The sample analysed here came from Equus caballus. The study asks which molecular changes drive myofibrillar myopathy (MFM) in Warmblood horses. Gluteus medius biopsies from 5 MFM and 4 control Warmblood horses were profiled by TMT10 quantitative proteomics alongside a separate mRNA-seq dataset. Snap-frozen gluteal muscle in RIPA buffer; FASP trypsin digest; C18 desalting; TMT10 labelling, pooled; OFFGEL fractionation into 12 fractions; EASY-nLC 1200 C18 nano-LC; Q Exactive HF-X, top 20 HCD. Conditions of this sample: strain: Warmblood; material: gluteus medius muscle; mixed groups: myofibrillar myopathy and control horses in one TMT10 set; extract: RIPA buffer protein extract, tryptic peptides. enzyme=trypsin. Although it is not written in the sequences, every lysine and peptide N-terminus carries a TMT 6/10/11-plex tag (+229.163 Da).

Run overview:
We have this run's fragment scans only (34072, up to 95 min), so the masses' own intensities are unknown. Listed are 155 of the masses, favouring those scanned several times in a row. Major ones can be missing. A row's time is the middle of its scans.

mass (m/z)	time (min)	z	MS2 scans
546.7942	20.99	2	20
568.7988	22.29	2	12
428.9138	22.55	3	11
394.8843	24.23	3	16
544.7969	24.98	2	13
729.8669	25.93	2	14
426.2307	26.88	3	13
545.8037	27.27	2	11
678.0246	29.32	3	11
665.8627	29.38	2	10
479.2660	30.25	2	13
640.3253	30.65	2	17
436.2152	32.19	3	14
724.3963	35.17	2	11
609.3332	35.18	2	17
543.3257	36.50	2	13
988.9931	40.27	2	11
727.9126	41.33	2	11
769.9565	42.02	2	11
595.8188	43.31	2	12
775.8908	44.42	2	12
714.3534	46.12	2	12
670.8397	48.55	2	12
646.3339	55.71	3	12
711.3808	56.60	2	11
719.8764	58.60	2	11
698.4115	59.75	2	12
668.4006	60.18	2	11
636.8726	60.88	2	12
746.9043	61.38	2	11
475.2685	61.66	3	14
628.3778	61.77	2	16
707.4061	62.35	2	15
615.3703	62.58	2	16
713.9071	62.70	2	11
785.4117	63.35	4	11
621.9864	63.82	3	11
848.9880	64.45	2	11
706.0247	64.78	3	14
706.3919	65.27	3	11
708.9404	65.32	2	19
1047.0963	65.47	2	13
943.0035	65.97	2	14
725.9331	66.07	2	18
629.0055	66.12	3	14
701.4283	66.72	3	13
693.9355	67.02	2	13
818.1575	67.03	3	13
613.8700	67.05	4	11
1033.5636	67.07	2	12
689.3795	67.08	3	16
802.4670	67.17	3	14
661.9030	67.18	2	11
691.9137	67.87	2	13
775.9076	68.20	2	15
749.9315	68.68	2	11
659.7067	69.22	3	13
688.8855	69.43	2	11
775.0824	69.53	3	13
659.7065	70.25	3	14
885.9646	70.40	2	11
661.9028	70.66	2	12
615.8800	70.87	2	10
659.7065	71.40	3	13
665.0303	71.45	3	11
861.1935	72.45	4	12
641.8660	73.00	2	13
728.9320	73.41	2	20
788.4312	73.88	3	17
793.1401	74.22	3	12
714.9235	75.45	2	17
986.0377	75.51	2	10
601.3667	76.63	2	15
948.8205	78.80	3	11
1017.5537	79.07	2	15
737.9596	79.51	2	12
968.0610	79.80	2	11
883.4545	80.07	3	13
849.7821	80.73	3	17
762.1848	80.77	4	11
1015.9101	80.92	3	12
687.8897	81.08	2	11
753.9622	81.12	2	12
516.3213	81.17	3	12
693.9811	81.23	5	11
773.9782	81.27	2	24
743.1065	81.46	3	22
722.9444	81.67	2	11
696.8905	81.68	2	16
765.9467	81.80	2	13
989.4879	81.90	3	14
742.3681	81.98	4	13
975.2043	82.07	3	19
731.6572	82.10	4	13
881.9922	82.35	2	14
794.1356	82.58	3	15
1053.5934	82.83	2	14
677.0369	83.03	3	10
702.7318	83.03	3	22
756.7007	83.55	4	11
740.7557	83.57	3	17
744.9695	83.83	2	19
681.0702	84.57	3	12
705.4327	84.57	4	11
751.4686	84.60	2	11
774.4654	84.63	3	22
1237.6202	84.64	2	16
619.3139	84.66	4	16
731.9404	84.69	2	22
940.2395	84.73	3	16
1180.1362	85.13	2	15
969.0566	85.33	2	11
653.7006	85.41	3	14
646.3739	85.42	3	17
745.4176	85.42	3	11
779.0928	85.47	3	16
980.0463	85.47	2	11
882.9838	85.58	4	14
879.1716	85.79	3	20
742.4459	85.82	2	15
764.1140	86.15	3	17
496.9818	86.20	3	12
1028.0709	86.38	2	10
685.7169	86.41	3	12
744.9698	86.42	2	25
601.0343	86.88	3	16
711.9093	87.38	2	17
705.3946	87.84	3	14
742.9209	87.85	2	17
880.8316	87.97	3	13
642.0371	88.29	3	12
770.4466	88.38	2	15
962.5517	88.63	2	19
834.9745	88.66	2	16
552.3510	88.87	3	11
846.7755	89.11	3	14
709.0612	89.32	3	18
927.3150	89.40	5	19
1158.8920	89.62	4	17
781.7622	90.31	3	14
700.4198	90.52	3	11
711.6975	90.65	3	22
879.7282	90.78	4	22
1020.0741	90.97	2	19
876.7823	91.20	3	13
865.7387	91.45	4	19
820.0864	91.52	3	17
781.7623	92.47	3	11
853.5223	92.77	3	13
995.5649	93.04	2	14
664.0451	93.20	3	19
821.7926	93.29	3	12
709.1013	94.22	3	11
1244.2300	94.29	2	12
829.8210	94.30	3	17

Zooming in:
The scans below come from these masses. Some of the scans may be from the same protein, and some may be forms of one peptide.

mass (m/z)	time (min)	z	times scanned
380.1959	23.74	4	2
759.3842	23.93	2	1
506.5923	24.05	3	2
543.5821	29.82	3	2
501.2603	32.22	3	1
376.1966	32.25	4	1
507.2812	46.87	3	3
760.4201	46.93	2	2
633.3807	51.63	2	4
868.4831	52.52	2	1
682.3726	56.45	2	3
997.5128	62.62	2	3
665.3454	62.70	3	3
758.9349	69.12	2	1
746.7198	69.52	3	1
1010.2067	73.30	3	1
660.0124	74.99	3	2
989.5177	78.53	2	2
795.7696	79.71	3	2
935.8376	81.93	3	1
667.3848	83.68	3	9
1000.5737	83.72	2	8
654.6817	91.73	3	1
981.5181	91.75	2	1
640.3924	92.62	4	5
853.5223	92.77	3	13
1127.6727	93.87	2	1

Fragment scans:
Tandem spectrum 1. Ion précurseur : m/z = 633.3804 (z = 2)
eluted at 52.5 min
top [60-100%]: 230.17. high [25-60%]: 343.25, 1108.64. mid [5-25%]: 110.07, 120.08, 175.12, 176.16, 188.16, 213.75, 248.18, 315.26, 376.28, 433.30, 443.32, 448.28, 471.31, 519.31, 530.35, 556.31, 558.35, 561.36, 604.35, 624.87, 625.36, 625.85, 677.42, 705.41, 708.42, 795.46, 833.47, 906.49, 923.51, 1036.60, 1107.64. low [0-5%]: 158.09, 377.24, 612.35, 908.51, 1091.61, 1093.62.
Suggested sequence: LQSFQGK
ID confidence: 0.99
Peaks accounted for:
376.28 → y1 +K
433.30 → y2 +G
561.36 → y3 +Q
708.42 → y4 +F
795.46 → y5 +S
923.51 → y6 +Q
343.25 → b1 +L
471.31 → b2 +Q
558.35 → b3 +S
705.41 → b4 +F
833.47 → b5 +Q
906.49 → y6-17
315.26 → a1
443.32 → a2
530.35 → a3
677.42 → a4
624.87 → precursor-17^2
120.08 → F immonium
230.17 → intact tag

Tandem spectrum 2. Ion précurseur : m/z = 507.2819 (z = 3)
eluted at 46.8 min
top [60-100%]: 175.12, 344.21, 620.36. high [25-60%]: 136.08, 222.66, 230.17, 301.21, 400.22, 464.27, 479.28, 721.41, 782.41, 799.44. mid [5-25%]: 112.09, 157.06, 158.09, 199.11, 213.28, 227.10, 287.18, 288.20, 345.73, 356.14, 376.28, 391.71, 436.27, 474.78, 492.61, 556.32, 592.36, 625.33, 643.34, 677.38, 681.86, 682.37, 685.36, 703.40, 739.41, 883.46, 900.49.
Suggested sequence: NYITPEELRR
ID confidence: 0.99
Peaks accounted for:
175.12 → y1 +R
222.66 → y3^2 +LR
287.18 → y4^2 +E
799.44 → y6 +PE
400.22 → y6^2
900.49 → y7 +T
344.21 → b1 +N
620.36 → b3 +YI
721.41 → b4 +T
158.09 → y1-17
556.32 → y4-17
685.36 → y5-17
782.41 → y6-17
391.71 → y6-17^2
883.46 → y7-17
703.40 → b4-18
479.28 → a2
592.36 → a3
199.11 → internal-TP
227.10 → internal-PE
356.14 → internal-PEE
625.33 → internal-PEELR
112.09 → R-17 immonium
136.08 → Y immonium
230.17 → intact tag

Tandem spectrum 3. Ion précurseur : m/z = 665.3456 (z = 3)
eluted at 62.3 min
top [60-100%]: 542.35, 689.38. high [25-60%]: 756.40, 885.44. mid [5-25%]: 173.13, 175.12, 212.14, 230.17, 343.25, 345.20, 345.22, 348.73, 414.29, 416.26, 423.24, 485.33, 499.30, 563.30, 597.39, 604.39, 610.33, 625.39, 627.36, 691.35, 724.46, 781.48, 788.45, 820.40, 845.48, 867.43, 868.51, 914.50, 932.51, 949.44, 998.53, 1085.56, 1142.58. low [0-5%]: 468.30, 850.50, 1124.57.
Suggested sequence: LAAGM[Oxidation]VGSLEEQM[Oxidation]AGLR
ID confidence: 0.99
Peaks accounted for:
175.12 → y1 +R
345.22 → y3 +GL
416.26 → y4 +A
563.30 → y5 +M[Oxidation]
691.35 → y6 +Q
820.40 → y7 +E
949.44 → y8 +E
343.25 → b1 +L
414.29 → b2 +A
485.33 → b3 +A
542.35 → b4 +G
689.38 → b5 +M[Oxidation]
788.45 → b6 +V
845.48 → b7 +G
932.51 → b8 +S
499.30 → y5-64
627.36 → y6-64
756.40 → y7-64
885.44 → y8-64
998.53 → y9-64
1085.56 → y10-64
1142.58 → y11-64
625.39 → b5-64
724.46 → b6-64
781.48 → b7-64
868.51 → b8-64
914.50 → b8-18
230.17 → intact tag

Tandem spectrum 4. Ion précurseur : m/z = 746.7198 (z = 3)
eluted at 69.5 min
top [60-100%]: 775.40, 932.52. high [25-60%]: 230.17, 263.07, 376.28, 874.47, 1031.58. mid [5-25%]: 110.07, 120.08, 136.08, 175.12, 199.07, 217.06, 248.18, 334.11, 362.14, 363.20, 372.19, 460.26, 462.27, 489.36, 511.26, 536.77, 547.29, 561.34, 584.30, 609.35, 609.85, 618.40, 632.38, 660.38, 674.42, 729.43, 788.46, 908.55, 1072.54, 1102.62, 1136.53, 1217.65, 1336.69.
Suggested sequence: TESIDVM[Oxidation]DAVGSNIVVSTR
ID confidence: 0.99
Peaks accounted for:
175.12 → y1 +R
363.20 → y3 +ST
462.27 → y4 +V
561.34 → y5 +V
674.42 → y6 +I
788.46 → y7 +N
932.52 → y9 +GS
1031.58 → y10 +V
1102.62 → y11 +A
1217.65 → y12 +D
460.26 → b2 +TE
547.29 → b3 +S
660.38 → b4 +I
775.40 → b5 +D
874.47 → b6 +V
1136.53 → b8 +M[Oxidation]D
1072.54 → b8-64
632.38 → a4
263.07 → internal-M[Oxidation]D
334.11 → internal-M[Oxidation]DA
362.14 → internal-DVM[Oxidation]
372.19 → internal-GSNI
230.17 → intact tag

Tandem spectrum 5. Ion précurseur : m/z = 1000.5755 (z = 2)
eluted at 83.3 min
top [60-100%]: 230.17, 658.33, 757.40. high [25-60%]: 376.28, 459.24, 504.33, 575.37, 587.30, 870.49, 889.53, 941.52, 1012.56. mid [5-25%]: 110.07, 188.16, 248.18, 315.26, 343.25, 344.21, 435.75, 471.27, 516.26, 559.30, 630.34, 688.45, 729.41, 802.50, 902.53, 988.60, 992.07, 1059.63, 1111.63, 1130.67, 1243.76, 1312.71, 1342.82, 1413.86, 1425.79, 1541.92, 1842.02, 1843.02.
Suggested sequence: NDGAAVLAAVSNIAQK
ID confidence: 0.99
Peaks accounted for:
376.28 → y1 +K
504.33 → y2 +Q
575.37 → y3 +A
688.45 → y4 +I
802.50 → y5 +N
889.53 → y6 +S
988.60 → y7 +V
1059.63 → y8 +A
1130.67 → y9 +A
1243.76 → y10 +L
1342.82 → y11 +V
1413.86 → y12 +A
1541.92 → y14 +GA
344.21 → b1 +N
459.24 → b2 +D
516.26 → b3 +G
587.30 → b4 +A
658.33 → b5 +A
757.40 → b6 +V
870.49 → b7 +L
941.52 → b8 +A
1012.56 → b9 +A
1111.63 → b10 +V
1312.71 → b12 +SN
1425.79 → b13 +I
559.30 → a4
630.34 → a5
729.41 → a6
992.07 → precursor-17^2
230.17 → intact tag

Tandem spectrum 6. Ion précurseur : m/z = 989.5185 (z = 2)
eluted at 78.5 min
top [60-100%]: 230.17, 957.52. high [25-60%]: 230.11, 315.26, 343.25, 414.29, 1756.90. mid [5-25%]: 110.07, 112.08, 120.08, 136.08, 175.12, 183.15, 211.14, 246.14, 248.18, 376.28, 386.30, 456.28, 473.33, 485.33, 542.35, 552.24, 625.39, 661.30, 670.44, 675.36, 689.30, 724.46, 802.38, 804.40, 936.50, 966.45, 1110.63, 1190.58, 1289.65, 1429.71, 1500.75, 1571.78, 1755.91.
Compared with scan 3, this peptide measures about 15.99 Da lighter. The peaks in common include scan 3's b1, b2, b3, b4 and y1. Moved by the same mass: scan 3's y6 to 675.36, y7 to 804.40.
Suggested sequence: LAAGM[Oxidation]VGSLEEQMAGLR
ID confidence: 0.99
Peaks accounted for:
175.12 → y1 +R
675.36 → y6
804.40 → y7 +E
1190.58 → y11
1289.65 → y12 +V
343.25 → b1 +L
414.29 → b2 +A
485.33 → b3 +A
542.35 → b4 +G
1429.71 → y14-64
1500.75 → y15-64
1571.78 → y16-64
625.39 → b5-64
724.46 → b6-64
1110.63 → b10-64
315.26 → a1
386.30 → a2
957.52 → precursor-64^2
230.17 → intact tag

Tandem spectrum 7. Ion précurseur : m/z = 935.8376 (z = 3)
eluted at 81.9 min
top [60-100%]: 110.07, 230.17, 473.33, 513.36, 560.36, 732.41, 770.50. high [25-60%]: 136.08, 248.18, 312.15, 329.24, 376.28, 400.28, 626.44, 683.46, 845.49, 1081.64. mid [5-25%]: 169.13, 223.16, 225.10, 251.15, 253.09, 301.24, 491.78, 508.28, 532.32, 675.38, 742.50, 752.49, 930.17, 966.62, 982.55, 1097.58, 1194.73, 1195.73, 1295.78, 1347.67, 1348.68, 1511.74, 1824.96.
Suggested sequence: VALIGSPVDLTYSYDHLGDSPK
ID confidence: 0.99
Peaks accounted for:
376.28 → y1 +K
473.33 → y2 +P
560.36 → y3 +S
675.38 → y4 +D
732.41 → y5 +G
845.49 → y6 +L
982.55 → y7 +H
491.78 → y7^2
1097.58 → y8 +D
1347.67 → y10 +SY
329.24 → b1 +V
400.28 → b2 +A
513.36 → b3 +L
626.44 → b4 +I
683.46 → b5 +G
770.50 → b6 +S
966.62 → b8 +PV
1081.64 → b9 +D
1194.73 → b10 +L
1295.78 → b11 +T
752.49 → b6-18
301.24 → a1
742.50 → a6
223.16 → internal-HL-28
225.10 → internal-DH-28
251.15 → internal-HL
253.09 → internal-DH
312.15 → internal-PVD
110.07 → H immonium
136.08 → Y immonium
230.17 → intact tag
1195.73 → b10 13C
1348.68 → y10 13C

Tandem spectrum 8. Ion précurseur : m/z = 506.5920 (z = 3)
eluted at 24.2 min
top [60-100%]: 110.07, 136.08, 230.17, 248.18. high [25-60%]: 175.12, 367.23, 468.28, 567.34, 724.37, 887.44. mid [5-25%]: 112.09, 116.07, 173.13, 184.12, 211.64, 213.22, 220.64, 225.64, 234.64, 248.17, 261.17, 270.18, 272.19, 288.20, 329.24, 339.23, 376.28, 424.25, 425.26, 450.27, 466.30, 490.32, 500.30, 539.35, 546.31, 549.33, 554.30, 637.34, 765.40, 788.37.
Suggested sequence: HTVYSM[Oxidation]EHIR
ID confidence: 0.99
Peaks accounted for:
175.12 → y1 +R
288.20 → y2 +I
425.26 → y3 +H
554.30 → y4 +E
788.37 → y6 +SM[Oxidation]
367.23 → b1 +H
184.12 → b1^2
468.28 → b2 +T
234.64 → b2^2
567.34 → b3 +V
637.34 → y5-64
724.37 → y6-64
887.44 → y7-64
450.27 → b2-18
225.64 → b2-18^2
549.33 → b3-18
339.23 → a1
539.35 → a3
110.07 → H immonium
112.09 → R-17 immonium
136.08 → Y immonium
230.17 → intact tag

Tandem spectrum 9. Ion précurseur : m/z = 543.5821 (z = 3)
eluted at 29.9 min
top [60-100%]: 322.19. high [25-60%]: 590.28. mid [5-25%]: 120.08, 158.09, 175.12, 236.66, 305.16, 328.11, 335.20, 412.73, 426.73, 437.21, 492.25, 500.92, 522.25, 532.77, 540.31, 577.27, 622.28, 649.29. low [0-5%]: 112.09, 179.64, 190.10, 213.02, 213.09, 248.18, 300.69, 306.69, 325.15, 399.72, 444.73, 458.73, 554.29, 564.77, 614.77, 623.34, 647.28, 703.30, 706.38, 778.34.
Suggested sequence: RNGM[Oxidation]M[Oxidation]EPDDFR
ID confidence: 0.99
Peaks accounted for:
175.12 → y1 +R
322.19 → y2 +F
437.21 → y3 +D
649.29 → y5 +PD
325.15 → y5^2
778.34 → y6 +E
158.09 → y1-17
305.16 → y2-17
540.31 → b3-17
522.25 → precursor-64^3
213.09 → internal-PD
328.11 → internal-PDD
112.09 → R-17 immonium
120.08 → F immonium

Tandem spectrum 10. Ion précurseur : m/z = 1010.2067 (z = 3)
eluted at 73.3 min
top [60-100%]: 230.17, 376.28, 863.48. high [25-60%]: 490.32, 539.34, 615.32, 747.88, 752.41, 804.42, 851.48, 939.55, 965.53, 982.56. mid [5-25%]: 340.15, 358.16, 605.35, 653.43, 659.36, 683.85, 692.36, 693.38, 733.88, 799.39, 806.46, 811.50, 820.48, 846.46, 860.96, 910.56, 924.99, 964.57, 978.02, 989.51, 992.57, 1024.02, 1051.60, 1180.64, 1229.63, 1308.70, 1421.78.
Suggested sequence: SNIDRLEGDHQLLQESLVFDNK
ID confidence: 0.99
Peaks accounted for:
376.28 → y1 +K
490.32 → y2 +N
605.35 → y3 +D
752.41 → y4 +F
851.48 → y5 +V
964.57 → y6 +L
1051.60 → y7 +S
1180.64 → y8 +E
1308.70 → y9 +Q
1421.78 → y10 +L
659.36 → b4
1229.63 → b9
615.32 → b9^2
683.85 → b10^2 +H
747.88 → b11^2 +Q
804.42 → b12^2 +L
860.96 → b13^2 +L
924.99 → b14^2 +Q
989.51 → b15^2 +E
1024.02 → b16-18^2
230.17 → intact tag

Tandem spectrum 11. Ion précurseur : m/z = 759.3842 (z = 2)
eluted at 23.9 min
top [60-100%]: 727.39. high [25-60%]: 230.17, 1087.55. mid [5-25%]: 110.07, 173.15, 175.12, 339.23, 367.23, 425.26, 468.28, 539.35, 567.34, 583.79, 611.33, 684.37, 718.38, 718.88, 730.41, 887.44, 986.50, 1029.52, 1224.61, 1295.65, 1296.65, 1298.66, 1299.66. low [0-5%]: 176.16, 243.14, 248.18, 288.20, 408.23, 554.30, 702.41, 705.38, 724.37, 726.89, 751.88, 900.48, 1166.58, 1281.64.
Same neutral mass as scan 8, in a different charge state and at about the same time. Shared peaks include scan 8's b1, b2, b3, y1, y2, y3 and y4.
Suggested sequence: HTVYSM[Oxidation]EHIR
ID confidence: 0.99
Peaks accounted for:
175.12 → y1 +R
288.20 → y2 +I
425.26 → y3 +H
554.30 → y4 +E
367.23 → b1 +H
468.28 → b2 +T
567.34 → b3 +V
730.41 → b4 +Y
408.23 → y3-17
724.37 → y6-64
887.44 → y7-64
986.50 → y8-64
1087.55 → y9-64
900.48 → b6-64
1029.52 → b7-64
1166.58 → b8-64
339.23 → a1
539.35 → a3
702.41 → a4
727.39 → precursor-64^2
110.07 → H immonium
230.17 → intact tag

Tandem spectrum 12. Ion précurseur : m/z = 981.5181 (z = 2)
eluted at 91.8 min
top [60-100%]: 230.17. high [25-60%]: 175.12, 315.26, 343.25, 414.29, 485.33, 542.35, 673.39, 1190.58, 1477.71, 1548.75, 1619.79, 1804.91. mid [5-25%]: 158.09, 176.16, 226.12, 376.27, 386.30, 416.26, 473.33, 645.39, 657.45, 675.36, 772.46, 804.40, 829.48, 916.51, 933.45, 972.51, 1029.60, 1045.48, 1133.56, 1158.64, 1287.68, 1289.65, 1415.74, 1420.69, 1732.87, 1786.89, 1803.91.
Relative to scan 6, the neutral mass is about 16.00 Da lighter. Recurring here: that scan's b2, b3, b4, y1, y6, y7, y11 and y12.
Suggested sequence: LAAGMVGSLEEQMAGLR
ID confidence: 0.99
Peaks accounted for:
175.12 → y1 +R
416.26 → y4 +AGL
675.36 → y6 +QM
804.40 → y7 +E
933.45 → y8 +E
1133.56 → y10 +SL
1190.58 → y11 +G
1289.65 → y12 +V
1420.69 → y13 +M
1477.71 → y14 +G
1548.75 → y15 +A
1619.79 → y16 +A
343.25 → b1 +L
414.29 → b2 +A
485.33 → b3 +A
542.35 → b4 +G
673.39 → b5 +M
772.46 → b6 +V
829.48 → b7 +G
916.51 → b8 +S
1029.60 → b9 +L
1158.64 → b10 +E
1287.68 → b11 +E
1415.74 → b12 +Q
158.09 → y1-17
315.26 → a1
386.30 → a2
645.39 → a5
972.51 → precursor-18^2
230.17 → intact tag

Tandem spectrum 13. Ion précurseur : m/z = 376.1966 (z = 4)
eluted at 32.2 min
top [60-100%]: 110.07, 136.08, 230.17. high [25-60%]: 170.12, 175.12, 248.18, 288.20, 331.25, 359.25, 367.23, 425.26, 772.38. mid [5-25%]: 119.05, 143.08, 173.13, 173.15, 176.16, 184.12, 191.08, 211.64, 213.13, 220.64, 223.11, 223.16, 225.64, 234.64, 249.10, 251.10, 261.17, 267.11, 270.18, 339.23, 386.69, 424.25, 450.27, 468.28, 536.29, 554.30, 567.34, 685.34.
Against scan 11, this peptide measures about 16.00 Da lighter. Recurring here: that scan's b1, b2, b3, y1, y2, y3 and y4.
Suggested sequence: HTVYSMEHIR
ID confidence: 0.99
Peaks accounted for:
175.12 → y1 +R
288.20 → y2 +I
425.26 → y3 +H
213.13 → y3^2
554.30 → y4 +E
685.34 → y5 +M
772.38 → y6 +S
386.69 → y6^2
367.23 → b1 +H
184.12 → b1^2
468.28 → b2 +T
234.64 → b2^2
567.34 → b3 +V
536.29 → y4-18
450.27 → b2-18
225.64 → b2-18^2
339.23 → a1
223.11 → internal-YS-28
249.10 → internal-EH-18
251.10 → internal-YS
267.11 → internal-EH
110.07 → H immonium
136.08 → Y immonium
230.17 → intact tag

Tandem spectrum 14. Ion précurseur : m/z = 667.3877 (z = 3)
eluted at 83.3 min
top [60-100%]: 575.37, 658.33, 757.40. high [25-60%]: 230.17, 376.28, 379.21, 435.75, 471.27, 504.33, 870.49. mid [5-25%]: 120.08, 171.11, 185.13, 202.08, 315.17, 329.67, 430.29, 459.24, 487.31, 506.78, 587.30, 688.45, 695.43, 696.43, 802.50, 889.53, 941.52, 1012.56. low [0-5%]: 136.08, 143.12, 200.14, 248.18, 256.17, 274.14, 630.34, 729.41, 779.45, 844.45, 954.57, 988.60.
The same neutral mass as scan 5, in a different charge state and at about the same time. The peaks in common include scan 5's b9, y1, y2, y3, y4, y5, y6 and y7.
Suggested sequence: NDGAAVLAAVSNIAQK
ID confidence: 0.99
Peaks accounted for:
376.28 → y1 +K
504.33 → y2 +Q
575.37 → y3 +A
688.45 → y4 +I
802.50 → y5 +N
889.53 → y6 +S
988.60 → y7 +V
459.24 → b2 +ND
587.30 → b4 +GA
658.33 → b5 +A
757.40 → b6 +V
870.49 → b7 +L
941.52 → b8 +A
1012.56 → b9 +A
487.31 → y2-17
630.34 → a5
729.41 → a6
143.12 → internal-AV-28
171.11 → internal-AV
185.13 → internal-LA
202.08 → internal-SN
256.17 → internal-LAA
315.17 → internal-SNI
230.17 → intact tag

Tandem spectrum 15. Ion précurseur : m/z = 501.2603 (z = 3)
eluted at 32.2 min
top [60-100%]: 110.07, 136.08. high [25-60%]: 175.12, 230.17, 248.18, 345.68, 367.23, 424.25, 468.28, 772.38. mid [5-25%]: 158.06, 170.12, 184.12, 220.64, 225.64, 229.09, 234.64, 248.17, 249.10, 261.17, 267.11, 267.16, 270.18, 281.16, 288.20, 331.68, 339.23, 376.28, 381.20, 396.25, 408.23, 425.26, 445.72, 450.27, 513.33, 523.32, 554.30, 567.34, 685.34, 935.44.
Same neutral mass as scan 13, at another charge and at about the same time. Shared peaks include scan 13's b2^2, b3, y1, y2, y3, y4, y5 and y6.
Suggested sequence: HTVYSMEHIR
ID confidence: 0.99
Peaks accounted for:
175.12 → y1 +R
288.20 → y2 +I
425.26 → y3 +H
554.30 → y4 +E
685.34 → y5 +M
772.38 → y6 +S
935.44 → y7 +Y
367.23 → b1 +H
184.12 → b1^2
468.28 → b2 +T
234.64 → b2^2
567.34 → b3 +V
408.23 → y3-17
450.27 → b2-18
225.64 → b2-18^2
339.23 → a1
249.10 → internal-EH-18
267.11 → internal-EH
110.07 → H immonium
136.08 → Y immonium
230.17 → intact tag

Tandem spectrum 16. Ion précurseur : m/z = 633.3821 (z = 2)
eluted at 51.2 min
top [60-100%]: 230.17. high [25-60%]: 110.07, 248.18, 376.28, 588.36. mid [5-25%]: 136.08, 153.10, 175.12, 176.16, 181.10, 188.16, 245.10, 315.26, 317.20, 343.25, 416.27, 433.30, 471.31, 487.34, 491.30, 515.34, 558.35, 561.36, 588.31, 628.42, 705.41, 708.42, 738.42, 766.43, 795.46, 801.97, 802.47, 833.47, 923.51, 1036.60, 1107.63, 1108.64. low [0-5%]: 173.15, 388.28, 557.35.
The same precursor as scan 1. Recurring here: that scan's b4, b5, y1, y2, y3, y4, y5 and y6.
Suggested sequence: LQSFQGK
ID confidence: 0.99
Peaks accounted for:
376.28 → y1 +K
433.30 → y2 +G
561.36 → y3 +Q
708.42 → y4 +F
795.46 → y5 +S
923.51 → y6 +Q
343.25 → b1 +L
471.31 → b2 +Q
558.35 → b3 +S
705.41 → b4 +F
833.47 → b5 +Q
416.27 → y2-17
315.26 → a1
230.17 → intact tag

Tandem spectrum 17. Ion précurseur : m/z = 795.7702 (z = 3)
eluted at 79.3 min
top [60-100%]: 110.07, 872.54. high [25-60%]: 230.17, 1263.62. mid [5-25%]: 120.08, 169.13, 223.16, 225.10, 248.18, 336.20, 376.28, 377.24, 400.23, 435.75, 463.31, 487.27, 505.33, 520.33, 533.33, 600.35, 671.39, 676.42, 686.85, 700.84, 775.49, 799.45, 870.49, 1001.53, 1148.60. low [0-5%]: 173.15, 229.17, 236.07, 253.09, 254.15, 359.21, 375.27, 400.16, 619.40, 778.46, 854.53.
Suggested sequence: EQLAQAMFDHIPVGVGSK
ID confidence: 0.99
Peaks accounted for:
376.28 → y1 +K
463.31 → y2 +S
520.33 → y3 +G
619.40 → y4 +V
676.42 → y5 +G
775.49 → y6 +V
872.54 → y7 +P
359.21 → b1 +E
487.27 → b2 +Q
600.35 → b3 +L
671.39 → b4 +A
799.45 → b5 +Q
870.49 → b6 +A
1001.53 → b7 +M
1148.60 → b8 +F
1263.62 → b9 +D
700.84 → b10^2 +H
223.16 → y2-18^2
854.53 → y7-18
225.10 → internal-DH-28
253.09 → internal-DH
254.15 → internal-PVG
400.16 → internal-FDH
110.07 → H immonium
120.08 → F immonium
230.17 → intact tag

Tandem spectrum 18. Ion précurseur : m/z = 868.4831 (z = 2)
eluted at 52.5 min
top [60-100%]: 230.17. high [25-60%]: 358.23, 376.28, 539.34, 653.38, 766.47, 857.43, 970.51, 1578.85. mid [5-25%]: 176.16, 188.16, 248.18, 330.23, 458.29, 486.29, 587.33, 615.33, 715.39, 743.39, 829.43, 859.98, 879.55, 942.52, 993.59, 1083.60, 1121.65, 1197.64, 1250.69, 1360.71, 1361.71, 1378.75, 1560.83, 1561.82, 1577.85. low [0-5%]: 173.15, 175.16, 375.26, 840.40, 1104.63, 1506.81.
Suggested sequence: QQEQNIINYK
ID confidence: 0.99
Peaks accounted for:
376.28 → y1 +K
539.34 → y2 +Y
653.38 → y3 +N
766.47 → y4 +I
879.55 → y5 +I
993.59 → y6 +N
1121.65 → y7 +Q
1250.69 → y8 +E
1378.75 → y9 +Q
358.23 → b1 +Q
486.29 → b2 +Q
615.33 → b3 +E
743.39 → b4 +Q
857.43 → b5 +N
970.51 → b6 +I
1083.60 → b7 +I
1197.64 → b8 +N
1360.71 → b9 +Y
1104.63 → y7-17
1361.71 → y9-17
840.40 → b5-17
330.23 → a1
458.29 → a2
587.33 → a3
715.39 → a4
829.43 → a5
942.52 → a6
859.98 → precursor-17^2
230.17 → intact tag

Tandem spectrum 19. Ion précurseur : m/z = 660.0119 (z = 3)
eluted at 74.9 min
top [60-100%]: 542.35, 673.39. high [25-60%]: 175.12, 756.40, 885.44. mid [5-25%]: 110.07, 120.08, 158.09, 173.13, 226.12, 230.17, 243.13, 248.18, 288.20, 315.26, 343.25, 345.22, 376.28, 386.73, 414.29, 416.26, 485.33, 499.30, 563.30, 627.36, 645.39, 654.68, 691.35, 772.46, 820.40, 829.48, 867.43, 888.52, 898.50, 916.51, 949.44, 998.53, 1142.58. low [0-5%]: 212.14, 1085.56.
Same neutral mass as scan 6, in a different charge state, but 4 min earlier. A modification may sit on another residue here, which would move the fragments between the two sites. Shared peaks include that scan's b1, b2, b3, b4 and y1.
Suggested sequence: LAAGMVGSLEEQM[Oxidation]AGLR
ID confidence: 0.99
Peaks accounted for:
175.12 → y1 +R
288.20 → y2 +L
345.22 → y3 +G
416.26 → y4 +A
563.30 → y5 +M[Oxidation]
691.35 → y6 +Q
820.40 → y7 +E
949.44 → y8 +E
343.25 → b1 +L
414.29 → b2 +A
485.33 → b3 +A
542.35 → b4 +G
673.39 → b5 +M
772.46 → b6 +V
829.48 → b7 +G
916.51 → b8 +S
158.09 → y1-17
499.30 → y5-64
627.36 → y6-64
756.40 → y7-64
885.44 → y8-64
998.53 → y9-64
1085.56 → y10-64
1142.58 → y11-64
898.50 → b8-18
315.26 → a1
645.39 → a5
888.52 → a8
243.13 → internal-LE
230.17 → intact tag

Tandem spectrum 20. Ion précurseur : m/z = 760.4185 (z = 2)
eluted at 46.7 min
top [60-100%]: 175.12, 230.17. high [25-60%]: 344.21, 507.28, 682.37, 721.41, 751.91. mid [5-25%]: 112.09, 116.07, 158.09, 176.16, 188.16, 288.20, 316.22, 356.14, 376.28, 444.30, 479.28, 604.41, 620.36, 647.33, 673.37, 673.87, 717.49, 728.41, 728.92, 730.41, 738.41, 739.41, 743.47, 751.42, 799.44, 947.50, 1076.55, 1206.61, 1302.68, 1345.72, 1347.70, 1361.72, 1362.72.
Same neutral mass as scan 2, in a different charge state and at about the same time. Shared peaks include that scan's b1, b3, b4, y1 and y6.
Suggested sequence: NYITPEELRR
ID confidence: 0.99
Peaks accounted for:
175.12 → y1 +R
444.30 → y3 +LR
799.44 → y6 +PEE
344.21 → b1 +N
507.28 → b2 +Y
620.36 → b3 +I
721.41 → b4 +T
947.50 → b6 +PE
1076.55 → b7 +E
673.37 → b9^2 +LR
158.09 → y1-17
316.22 → a1
479.28 → a2
751.42 → precursor-18^2
751.91 → precursor-17^2
356.14 → internal-PEE
112.09 → R-17 immonium
230.17 → intact tag
673.87 → b9^2 13C

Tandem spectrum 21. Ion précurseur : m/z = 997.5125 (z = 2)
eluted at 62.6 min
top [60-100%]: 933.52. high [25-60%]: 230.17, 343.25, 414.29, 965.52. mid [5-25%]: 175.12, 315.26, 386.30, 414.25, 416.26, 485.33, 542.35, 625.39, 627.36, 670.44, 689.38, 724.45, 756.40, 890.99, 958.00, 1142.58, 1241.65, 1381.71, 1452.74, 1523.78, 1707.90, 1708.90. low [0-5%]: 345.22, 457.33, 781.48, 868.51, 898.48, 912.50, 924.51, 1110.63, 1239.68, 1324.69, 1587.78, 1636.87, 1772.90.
The same neutral mass as scan 3, at another charge and at about the same time. Recurring here: that scan's b1, b2, b3, b4, b5, y1, y3 and y4.
Suggested sequence: LAAGM[Oxidation]VGSLEEQM[Oxidation]AGLR
ID confidence: 0.99
Peaks accounted for:
175.12 → y1 +R
345.22 → y3 +GL
416.26 → y4 +A
343.25 → b1 +L
414.29 → b2 +A
485.33 → b3 +A
542.35 → b4 +G
689.38 → b5 +M[Oxidation]
627.36 → y6-64
756.40 → y7-64
1142.58 → y11-64
1241.65 → y12-64
1587.78 → y16-64
625.39 → b5-64
724.45 → b6-64
781.48 → b7-64
868.51 → b8-64
1110.63 → b10-64
1239.68 → b11-64
315.26 → a1
386.30 → a2
457.33 → a3
965.52 → precursor-64^2
230.17 → intact tag

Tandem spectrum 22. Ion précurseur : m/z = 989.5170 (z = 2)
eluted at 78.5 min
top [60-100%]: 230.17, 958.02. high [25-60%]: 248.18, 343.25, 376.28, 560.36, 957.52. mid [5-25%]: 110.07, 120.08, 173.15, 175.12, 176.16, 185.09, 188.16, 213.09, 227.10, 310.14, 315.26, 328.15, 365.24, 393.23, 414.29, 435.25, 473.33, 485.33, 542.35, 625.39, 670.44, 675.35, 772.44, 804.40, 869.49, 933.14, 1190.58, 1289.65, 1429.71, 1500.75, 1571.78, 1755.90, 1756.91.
The same precursor as scan 6 and at about the same time. The peaks in common include that scan's b2, b3, b4, y1, y6, y7, y11 and y12.
Suggested sequence: LAAGM[Oxidation]VGSLEEQMAGLR
ID confidence: 0.99
Peaks accounted for:
175.12 → y1 +R
675.35 → y6
804.40 → y7 +E
1190.58 → y11
1289.65 → y12 +V
343.25 → b1 +L
414.29 → b2 +A
485.33 → b3 +A
542.35 → b4 +G
1429.71 → y14-64
1500.75 → y15-64
1571.78 → y16-64
625.39 → b5-64
315.26 → a1
957.52 → precursor-64^2
230.17 → intact tag
958.02 → precursor-64^2 13C

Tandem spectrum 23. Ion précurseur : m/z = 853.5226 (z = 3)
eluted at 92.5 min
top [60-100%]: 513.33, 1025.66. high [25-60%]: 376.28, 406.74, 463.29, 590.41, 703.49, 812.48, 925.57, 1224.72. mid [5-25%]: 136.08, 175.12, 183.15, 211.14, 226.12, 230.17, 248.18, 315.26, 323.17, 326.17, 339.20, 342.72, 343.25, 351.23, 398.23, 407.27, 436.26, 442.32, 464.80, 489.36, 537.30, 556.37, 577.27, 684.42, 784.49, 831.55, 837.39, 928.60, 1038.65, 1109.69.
Suggested sequence: LVNQQLLADPLVPPQLTIK
ID confidence: 0.99
Peaks accounted for:
376.28 → y1 +K
489.36 → y2 +I
590.41 → y3 +T
703.49 → y4 +L
831.55 → y5 +Q
928.60 → y6 +P
464.80 → y6^2
1025.66 → y7 +P
513.33 → y7^2
343.25 → b1 +L
442.32 → b2 +V
556.37 → b3 +N
684.42 → b4 +Q
812.48 → b5 +Q
925.57 → b6 +L
1038.65 → b7 +L
1109.69 → b8 +A
1224.72 → b9 +D
407.27 → y5-18^2
315.26 → a1
784.49 → a5
183.15 → internal-PL-28
211.14 → internal-PL
226.12 → internal-PQ
323.17 → internal-PPQ
326.17 → internal-DPL
339.20 → internal-PQL
436.26 → internal-PPQL
537.30 → internal-PPQLT
230.17 → intact tag

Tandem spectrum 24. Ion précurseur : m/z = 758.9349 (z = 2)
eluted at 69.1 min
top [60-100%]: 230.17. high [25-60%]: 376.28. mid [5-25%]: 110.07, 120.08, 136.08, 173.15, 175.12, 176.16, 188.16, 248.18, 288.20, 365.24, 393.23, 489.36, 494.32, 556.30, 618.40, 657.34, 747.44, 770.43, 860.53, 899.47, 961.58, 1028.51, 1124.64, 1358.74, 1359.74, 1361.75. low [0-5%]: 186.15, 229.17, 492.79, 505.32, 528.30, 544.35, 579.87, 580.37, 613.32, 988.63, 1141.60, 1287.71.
Suggested sequence: YYTLEEIK
ID confidence: 0.99
Peaks accounted for:
376.28 → y1 +K
489.36 → y2 +I
618.40 → y3 +E
747.44 → y4 +E
860.53 → y5 +L
961.58 → y6 +T
1124.64 → y7 +Y
393.23 → b1 +Y
556.30 → b2 +Y
657.34 → b3 +T
770.43 → b4 +L
899.47 → b5 +E
1028.51 → b6 +E
1141.60 → b7 +I
365.24 → a1
528.30 → a2
136.08 → Y immonium
230.17 → intact tag

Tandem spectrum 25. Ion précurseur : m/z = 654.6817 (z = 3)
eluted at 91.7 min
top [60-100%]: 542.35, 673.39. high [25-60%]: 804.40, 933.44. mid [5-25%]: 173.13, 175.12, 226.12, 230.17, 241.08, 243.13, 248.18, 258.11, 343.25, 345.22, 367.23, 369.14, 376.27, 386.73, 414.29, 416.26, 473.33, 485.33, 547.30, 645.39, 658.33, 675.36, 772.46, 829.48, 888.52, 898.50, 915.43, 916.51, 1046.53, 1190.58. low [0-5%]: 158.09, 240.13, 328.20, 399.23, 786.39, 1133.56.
The same neutral mass as scan 12, in a different charge state and at about the same time. Recurring here: scan 12's b8, y1, y4, y6, y7, y8, y10 and y11.
Suggested sequence: LAAGMVGSLEEQMAGLR
ID confidence: 0.99
Peaks accounted for:
175.12 → y1 +R
345.22 → y3 +GL
416.26 → y4 +A
547.30 → y5 +M
675.36 → y6 +Q
804.40 → y7 +E
933.44 → y8 +E
1046.53 → y9 +L
1133.56 → y10 +S
1190.58 → y11 +G
343.25 → b1 +L
414.29 → b2 +A
485.33 → b3 +A
542.35 → b4 +G
673.39 → b5 +M
772.46 → b6 +V
829.48 → b7 +G
916.51 → b8 +S
158.09 → y1-17
328.20 → y3-17
399.23 → y4-17
658.33 → y6-17
786.39 → y7-18
915.43 → y8-18
898.50 → b8-18
645.39 → a5
888.52 → a8
243.13 → internal-LE
258.11 → internal-EQ
230.17 → intact tag

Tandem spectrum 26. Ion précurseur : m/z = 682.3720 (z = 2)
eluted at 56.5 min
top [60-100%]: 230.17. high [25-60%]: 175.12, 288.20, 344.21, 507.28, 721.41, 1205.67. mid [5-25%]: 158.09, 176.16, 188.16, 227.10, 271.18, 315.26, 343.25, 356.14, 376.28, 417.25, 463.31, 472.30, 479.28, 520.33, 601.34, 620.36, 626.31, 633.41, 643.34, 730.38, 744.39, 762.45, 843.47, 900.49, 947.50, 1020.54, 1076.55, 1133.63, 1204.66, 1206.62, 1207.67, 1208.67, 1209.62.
Against scan 20, the neutral mass is about 156.09 Da lighter. The peaks in common include that scan's b1, b2, b3, b4, b6, b7 and y1. Moved by the same mass: scan 20's y3 to 288.20 (y2 here), y6 to 643.34 (y5 here).
Suggested sequence: NYITPEELR
ID confidence: 0.99
Peaks accounted for:
175.12 → y1 +R
288.20 → y2 +L
417.25 → y3 +E
643.34 → y5 +PE
744.39 → y6 +T
1020.54 → y8 +YI
344.21 → b1 +N
507.28 → b2 +Y
620.36 → b3 +I
721.41 → b4 +T
947.50 → b6 +PE
1076.55 → b7 +E
158.09 → y1-17
271.18 → y2-17
626.31 → y5-17
479.28 → a2
227.10 → internal-PE
356.14 → internal-PEE
230.17 → intact tag

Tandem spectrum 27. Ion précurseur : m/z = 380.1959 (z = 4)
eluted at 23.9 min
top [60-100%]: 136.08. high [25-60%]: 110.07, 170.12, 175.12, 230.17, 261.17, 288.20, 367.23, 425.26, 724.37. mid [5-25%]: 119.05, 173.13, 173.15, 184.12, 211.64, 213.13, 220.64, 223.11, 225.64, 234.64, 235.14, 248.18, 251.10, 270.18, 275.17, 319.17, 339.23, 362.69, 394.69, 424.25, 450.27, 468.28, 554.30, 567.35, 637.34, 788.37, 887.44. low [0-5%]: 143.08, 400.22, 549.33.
The same neutral mass as scan 8, in a different charge state and at about the same time. Shared peaks include that scan's b2, b2^2, b3, y1, y2, y3, y4 and y6.
Suggested sequence: HTVYSM[Oxidation]EHIR
ID confidence: 0.99
Peaks accounted for:
175.12 → y1 +R
288.20 → y2 +I
425.26 → y3 +H
213.13 → y3^2
554.30 → y4 +E
788.37 → y6 +SM[Oxidation]
394.69 → y6^2
367.23 → b1 +H
184.12 → b1^2
468.28 → b2 +T
234.64 → b2^2
567.35 → b3 +V
637.34 → y5-64
724.37 → y6-64
362.69 → y6-64^2
887.44 → y7-64
450.27 → b2-18
225.64 → b2-18^2
549.33 → b3-18
275.17 → b3-18^2
400.22 → b5-18^2
339.23 → a1
223.11 → internal-YS-28
251.10 → internal-YS
110.07 → H immonium
136.08 → Y immonium
230.17 → intact tag

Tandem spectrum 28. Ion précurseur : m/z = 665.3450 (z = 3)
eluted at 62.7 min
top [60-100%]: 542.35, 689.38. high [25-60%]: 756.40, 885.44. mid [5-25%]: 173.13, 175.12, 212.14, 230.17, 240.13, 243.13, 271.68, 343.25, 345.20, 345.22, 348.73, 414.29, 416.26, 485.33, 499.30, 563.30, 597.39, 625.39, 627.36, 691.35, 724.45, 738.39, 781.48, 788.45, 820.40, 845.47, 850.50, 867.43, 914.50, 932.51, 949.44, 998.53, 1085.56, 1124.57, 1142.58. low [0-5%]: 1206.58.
Same precursor as scan 3 and at about the same time. Recurring here: scan 3's b8, y1, y3, y4, y5, y6, y7 and y8.
Suggested sequence: LAAGM[Oxidation]VGSLEEQM[Oxidation]AGLR
ID confidence: 0.99
Peaks accounted for:
175.12 → y1 +R
345.22 → y3 +GL
416.26 → y4 +A
563.30 → y5 +M[Oxidation]
691.35 → y6 +Q
820.40 → y7 +E
949.44 → y8 +E
1206.58 → y11 +GSL
343.25 → b1 +L
414.29 → b2 +A
485.33 → b3 +A
542.35 → b4 +G
689.38 → b5 +M[Oxidation]
788.45 → b6 +V
845.47 → b7 +G
932.51 → b8 +S
499.30 → y5-64
627.36 → y6-64
756.40 → y7-64
885.44 → y8-64
998.53 → y9-64
1085.56 → y10-64
1142.58 → y11-64
625.39 → b5-64
724.45 → b6-64
781.48 → b7-64
914.50 → b8-18
243.13 → internal-LE
230.17 → intact tag

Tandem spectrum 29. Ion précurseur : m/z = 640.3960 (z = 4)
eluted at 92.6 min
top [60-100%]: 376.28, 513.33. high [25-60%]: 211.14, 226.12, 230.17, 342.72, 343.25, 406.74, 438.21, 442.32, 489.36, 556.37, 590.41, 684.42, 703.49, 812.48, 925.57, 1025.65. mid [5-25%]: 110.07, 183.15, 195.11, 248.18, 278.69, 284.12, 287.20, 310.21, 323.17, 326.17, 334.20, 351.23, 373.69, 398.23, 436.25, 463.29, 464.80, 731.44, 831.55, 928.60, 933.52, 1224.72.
Same neutral mass as scan 23, in a different charge state and at about the same time. The peaks in common include scan 23's y2, y3, y4, y5, y6, y6^2, y7 and y7^2.
Suggested sequence: LVNQQLLADPLVPPQLTIK
ID confidence: 0.99
Peaks accounted for:
376.28 → y1 +K
489.36 → y2 +I
590.41 → y3 +T
703.49 → y4 +L
831.55 → y5 +Q
928.60 → y6 +P
464.80 → y6^2
1025.65 → y7 +P
513.33 → y7^2
343.25 → b1 +L
442.32 → b2 +V
556.37 → b3 +N
684.42 → b4 +Q
812.48 → b5 +Q
925.57 → b6 +L
1224.72 → b9 +LAD
183.15 → internal-PL-28
195.11 → internal-PP
211.14 → internal-PL
226.12 → internal-PQ
284.12 → internal-ADP
310.21 → internal-PLV
323.17 → internal-PPQ
326.17 → internal-DPL
436.25 → internal-PPQL
230.17 → intact tag

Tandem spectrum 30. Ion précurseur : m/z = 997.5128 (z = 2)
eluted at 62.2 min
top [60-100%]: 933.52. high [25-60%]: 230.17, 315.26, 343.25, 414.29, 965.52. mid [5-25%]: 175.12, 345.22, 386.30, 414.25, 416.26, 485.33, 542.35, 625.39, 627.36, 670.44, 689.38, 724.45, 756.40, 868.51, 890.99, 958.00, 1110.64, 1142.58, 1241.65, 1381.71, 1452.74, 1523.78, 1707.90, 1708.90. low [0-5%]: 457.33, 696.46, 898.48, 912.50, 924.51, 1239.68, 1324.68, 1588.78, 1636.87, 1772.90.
The same precursor as scan 21 and at about the same time. Recurring here: that scan's b1, b2, b3, b4, b5, y1, y3 and y4.
Suggested sequence: LAAGM[Oxidation]VGSLEEQM[Oxidation]AGLR
ID confidence: 0.99
Peaks accounted for:
175.12 → y1 +R
345.22 → y3 +GL
416.26 → y4 +A
343.25 → b1 +L
414.29 → b2 +A
485.33 → b3 +A
542.35 → b4 +G
689.38 → b5 +M[Oxidation]
627.36 → y6-64
756.40 → y7-64
1142.58 → y11-64
1241.65 → y12-64
625.39 → b5-64
724.45 → b6-64
868.51 → b8-64
1110.64 → b10-64
1239.68 → b11-64
315.26 → a1
386.30 → a2
457.33 → a3
965.52 → precursor-64^2
230.17 → intact tag

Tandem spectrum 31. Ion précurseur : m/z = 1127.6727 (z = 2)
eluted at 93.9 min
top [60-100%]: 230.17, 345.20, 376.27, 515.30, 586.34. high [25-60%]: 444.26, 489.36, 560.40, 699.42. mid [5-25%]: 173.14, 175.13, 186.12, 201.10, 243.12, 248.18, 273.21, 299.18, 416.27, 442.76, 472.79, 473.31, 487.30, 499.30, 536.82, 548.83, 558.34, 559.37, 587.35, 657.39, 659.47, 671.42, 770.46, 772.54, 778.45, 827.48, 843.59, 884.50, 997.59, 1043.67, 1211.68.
Suggested sequence: DVAAIAGGLVDAEALVALK
ID confidence: 0.99
Peaks accounted for:
376.27 → y1 +K
489.36 → y2 +L
560.40 → y3 +A
659.47 → y4 +V
772.54 → y5 +L
843.59 → y6 +A
1043.67 → y8 +AE
345.20 → b1 +D
444.26 → b2 +V
515.30 → b3 +A
586.34 → b4 +A
699.42 → b5 +I
770.46 → b6 +A
827.48 → b7 +G
884.50 → b8 +G
997.59 → b9 +L
1211.68 → b11 +VD
416.27 → a2
487.30 → a3
558.34 → a4
230.17 → intact tag

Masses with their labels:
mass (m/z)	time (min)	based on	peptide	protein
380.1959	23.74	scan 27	HTVYSM[Oxidation]EHIR	ACTN3
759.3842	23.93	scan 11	HTVYSM[Oxidation]EHIR	ACTN3
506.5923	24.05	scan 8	HTVYSM[Oxidation]EHIR	ACTN3
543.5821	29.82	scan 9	RNGM[Oxidation]M[Oxidation]EPDDFR	ACTN3
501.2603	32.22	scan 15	HTVYSMEHIR	ACTN3
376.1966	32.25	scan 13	HTVYSMEHIR	ACTN3
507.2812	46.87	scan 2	NYITPEELRR	ACTN3
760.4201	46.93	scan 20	NYITPEELRR	ACTN3
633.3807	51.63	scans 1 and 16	LQSFQGK	NDUFS1
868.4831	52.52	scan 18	QQEQNIINYK	ACTN3
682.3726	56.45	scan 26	NYITPEELR	ACTN3
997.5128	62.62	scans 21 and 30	LAAGM[Oxidation]VGSLEEQM[Oxidation]AGLR	ACTN3
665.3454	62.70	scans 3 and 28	LAAGM[Oxidation]VGSLEEQM[Oxidation]AGLR	ACTN3
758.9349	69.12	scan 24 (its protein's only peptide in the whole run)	YYTLEEIK	CYB5A (rests on one peptide)
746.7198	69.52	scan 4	TESIDVM[Oxidation]DAVGSNIVVSTR	NDUFS1
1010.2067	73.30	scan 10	SNIDRLEGDHQLLQESLVFDNK	ACTN3
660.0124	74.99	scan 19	LAAGMVGSLEEQM[Oxidation]AGLR	ACTN3
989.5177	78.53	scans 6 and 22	LAAGM[Oxidation]VGSLEEQMAGLR	ACTN3
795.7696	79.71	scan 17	EQLAQAMFDHIPVGVGSK	RTCB
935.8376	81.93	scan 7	VALIGSPVDLTYSYDHLGDSPK	NDUFS1
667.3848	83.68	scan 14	NDGAAVLAAVSNIAQK	NDUFS1
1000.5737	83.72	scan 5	NDGAAVLAAVSNIAQK	NDUFS1
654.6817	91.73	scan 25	LAAGMVGSLEEQMAGLR	ACTN3
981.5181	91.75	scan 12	LAAGMVGSLEEQMAGLR	ACTN3
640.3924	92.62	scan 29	LVNQQLLADPLVPPQLTIK	NDUFS1
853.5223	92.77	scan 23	LVNQQLLADPLVPPQLTIK	NDUFS1
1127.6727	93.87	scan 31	DVAAIAGGLVDAEALVALK	NDUFS1

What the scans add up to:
- Scans 1, 4, 5, 7, 14, 16, 23, 29 and 31: 6 peptides of NADH-ubiquinone oxidoreductase 75 kDa subunit, mitochondrial (NDUFS1, A0A9L0R454). These scans cover residues 336-354, 418-443, 517-538, 572-587 and 762-780 of its 815 residues.
- Scans 2, 3, 6, 8, 9, 10, 11, 12, 13, 15, 18, 19, 20, 21, 22, 25, 26, 27, 28 and 30: 7 peptides of Actinin alpha 3 (ACTN3, E7D103). These scans cover residues 671-729, 777-787 and 851-860 of its 902 residues.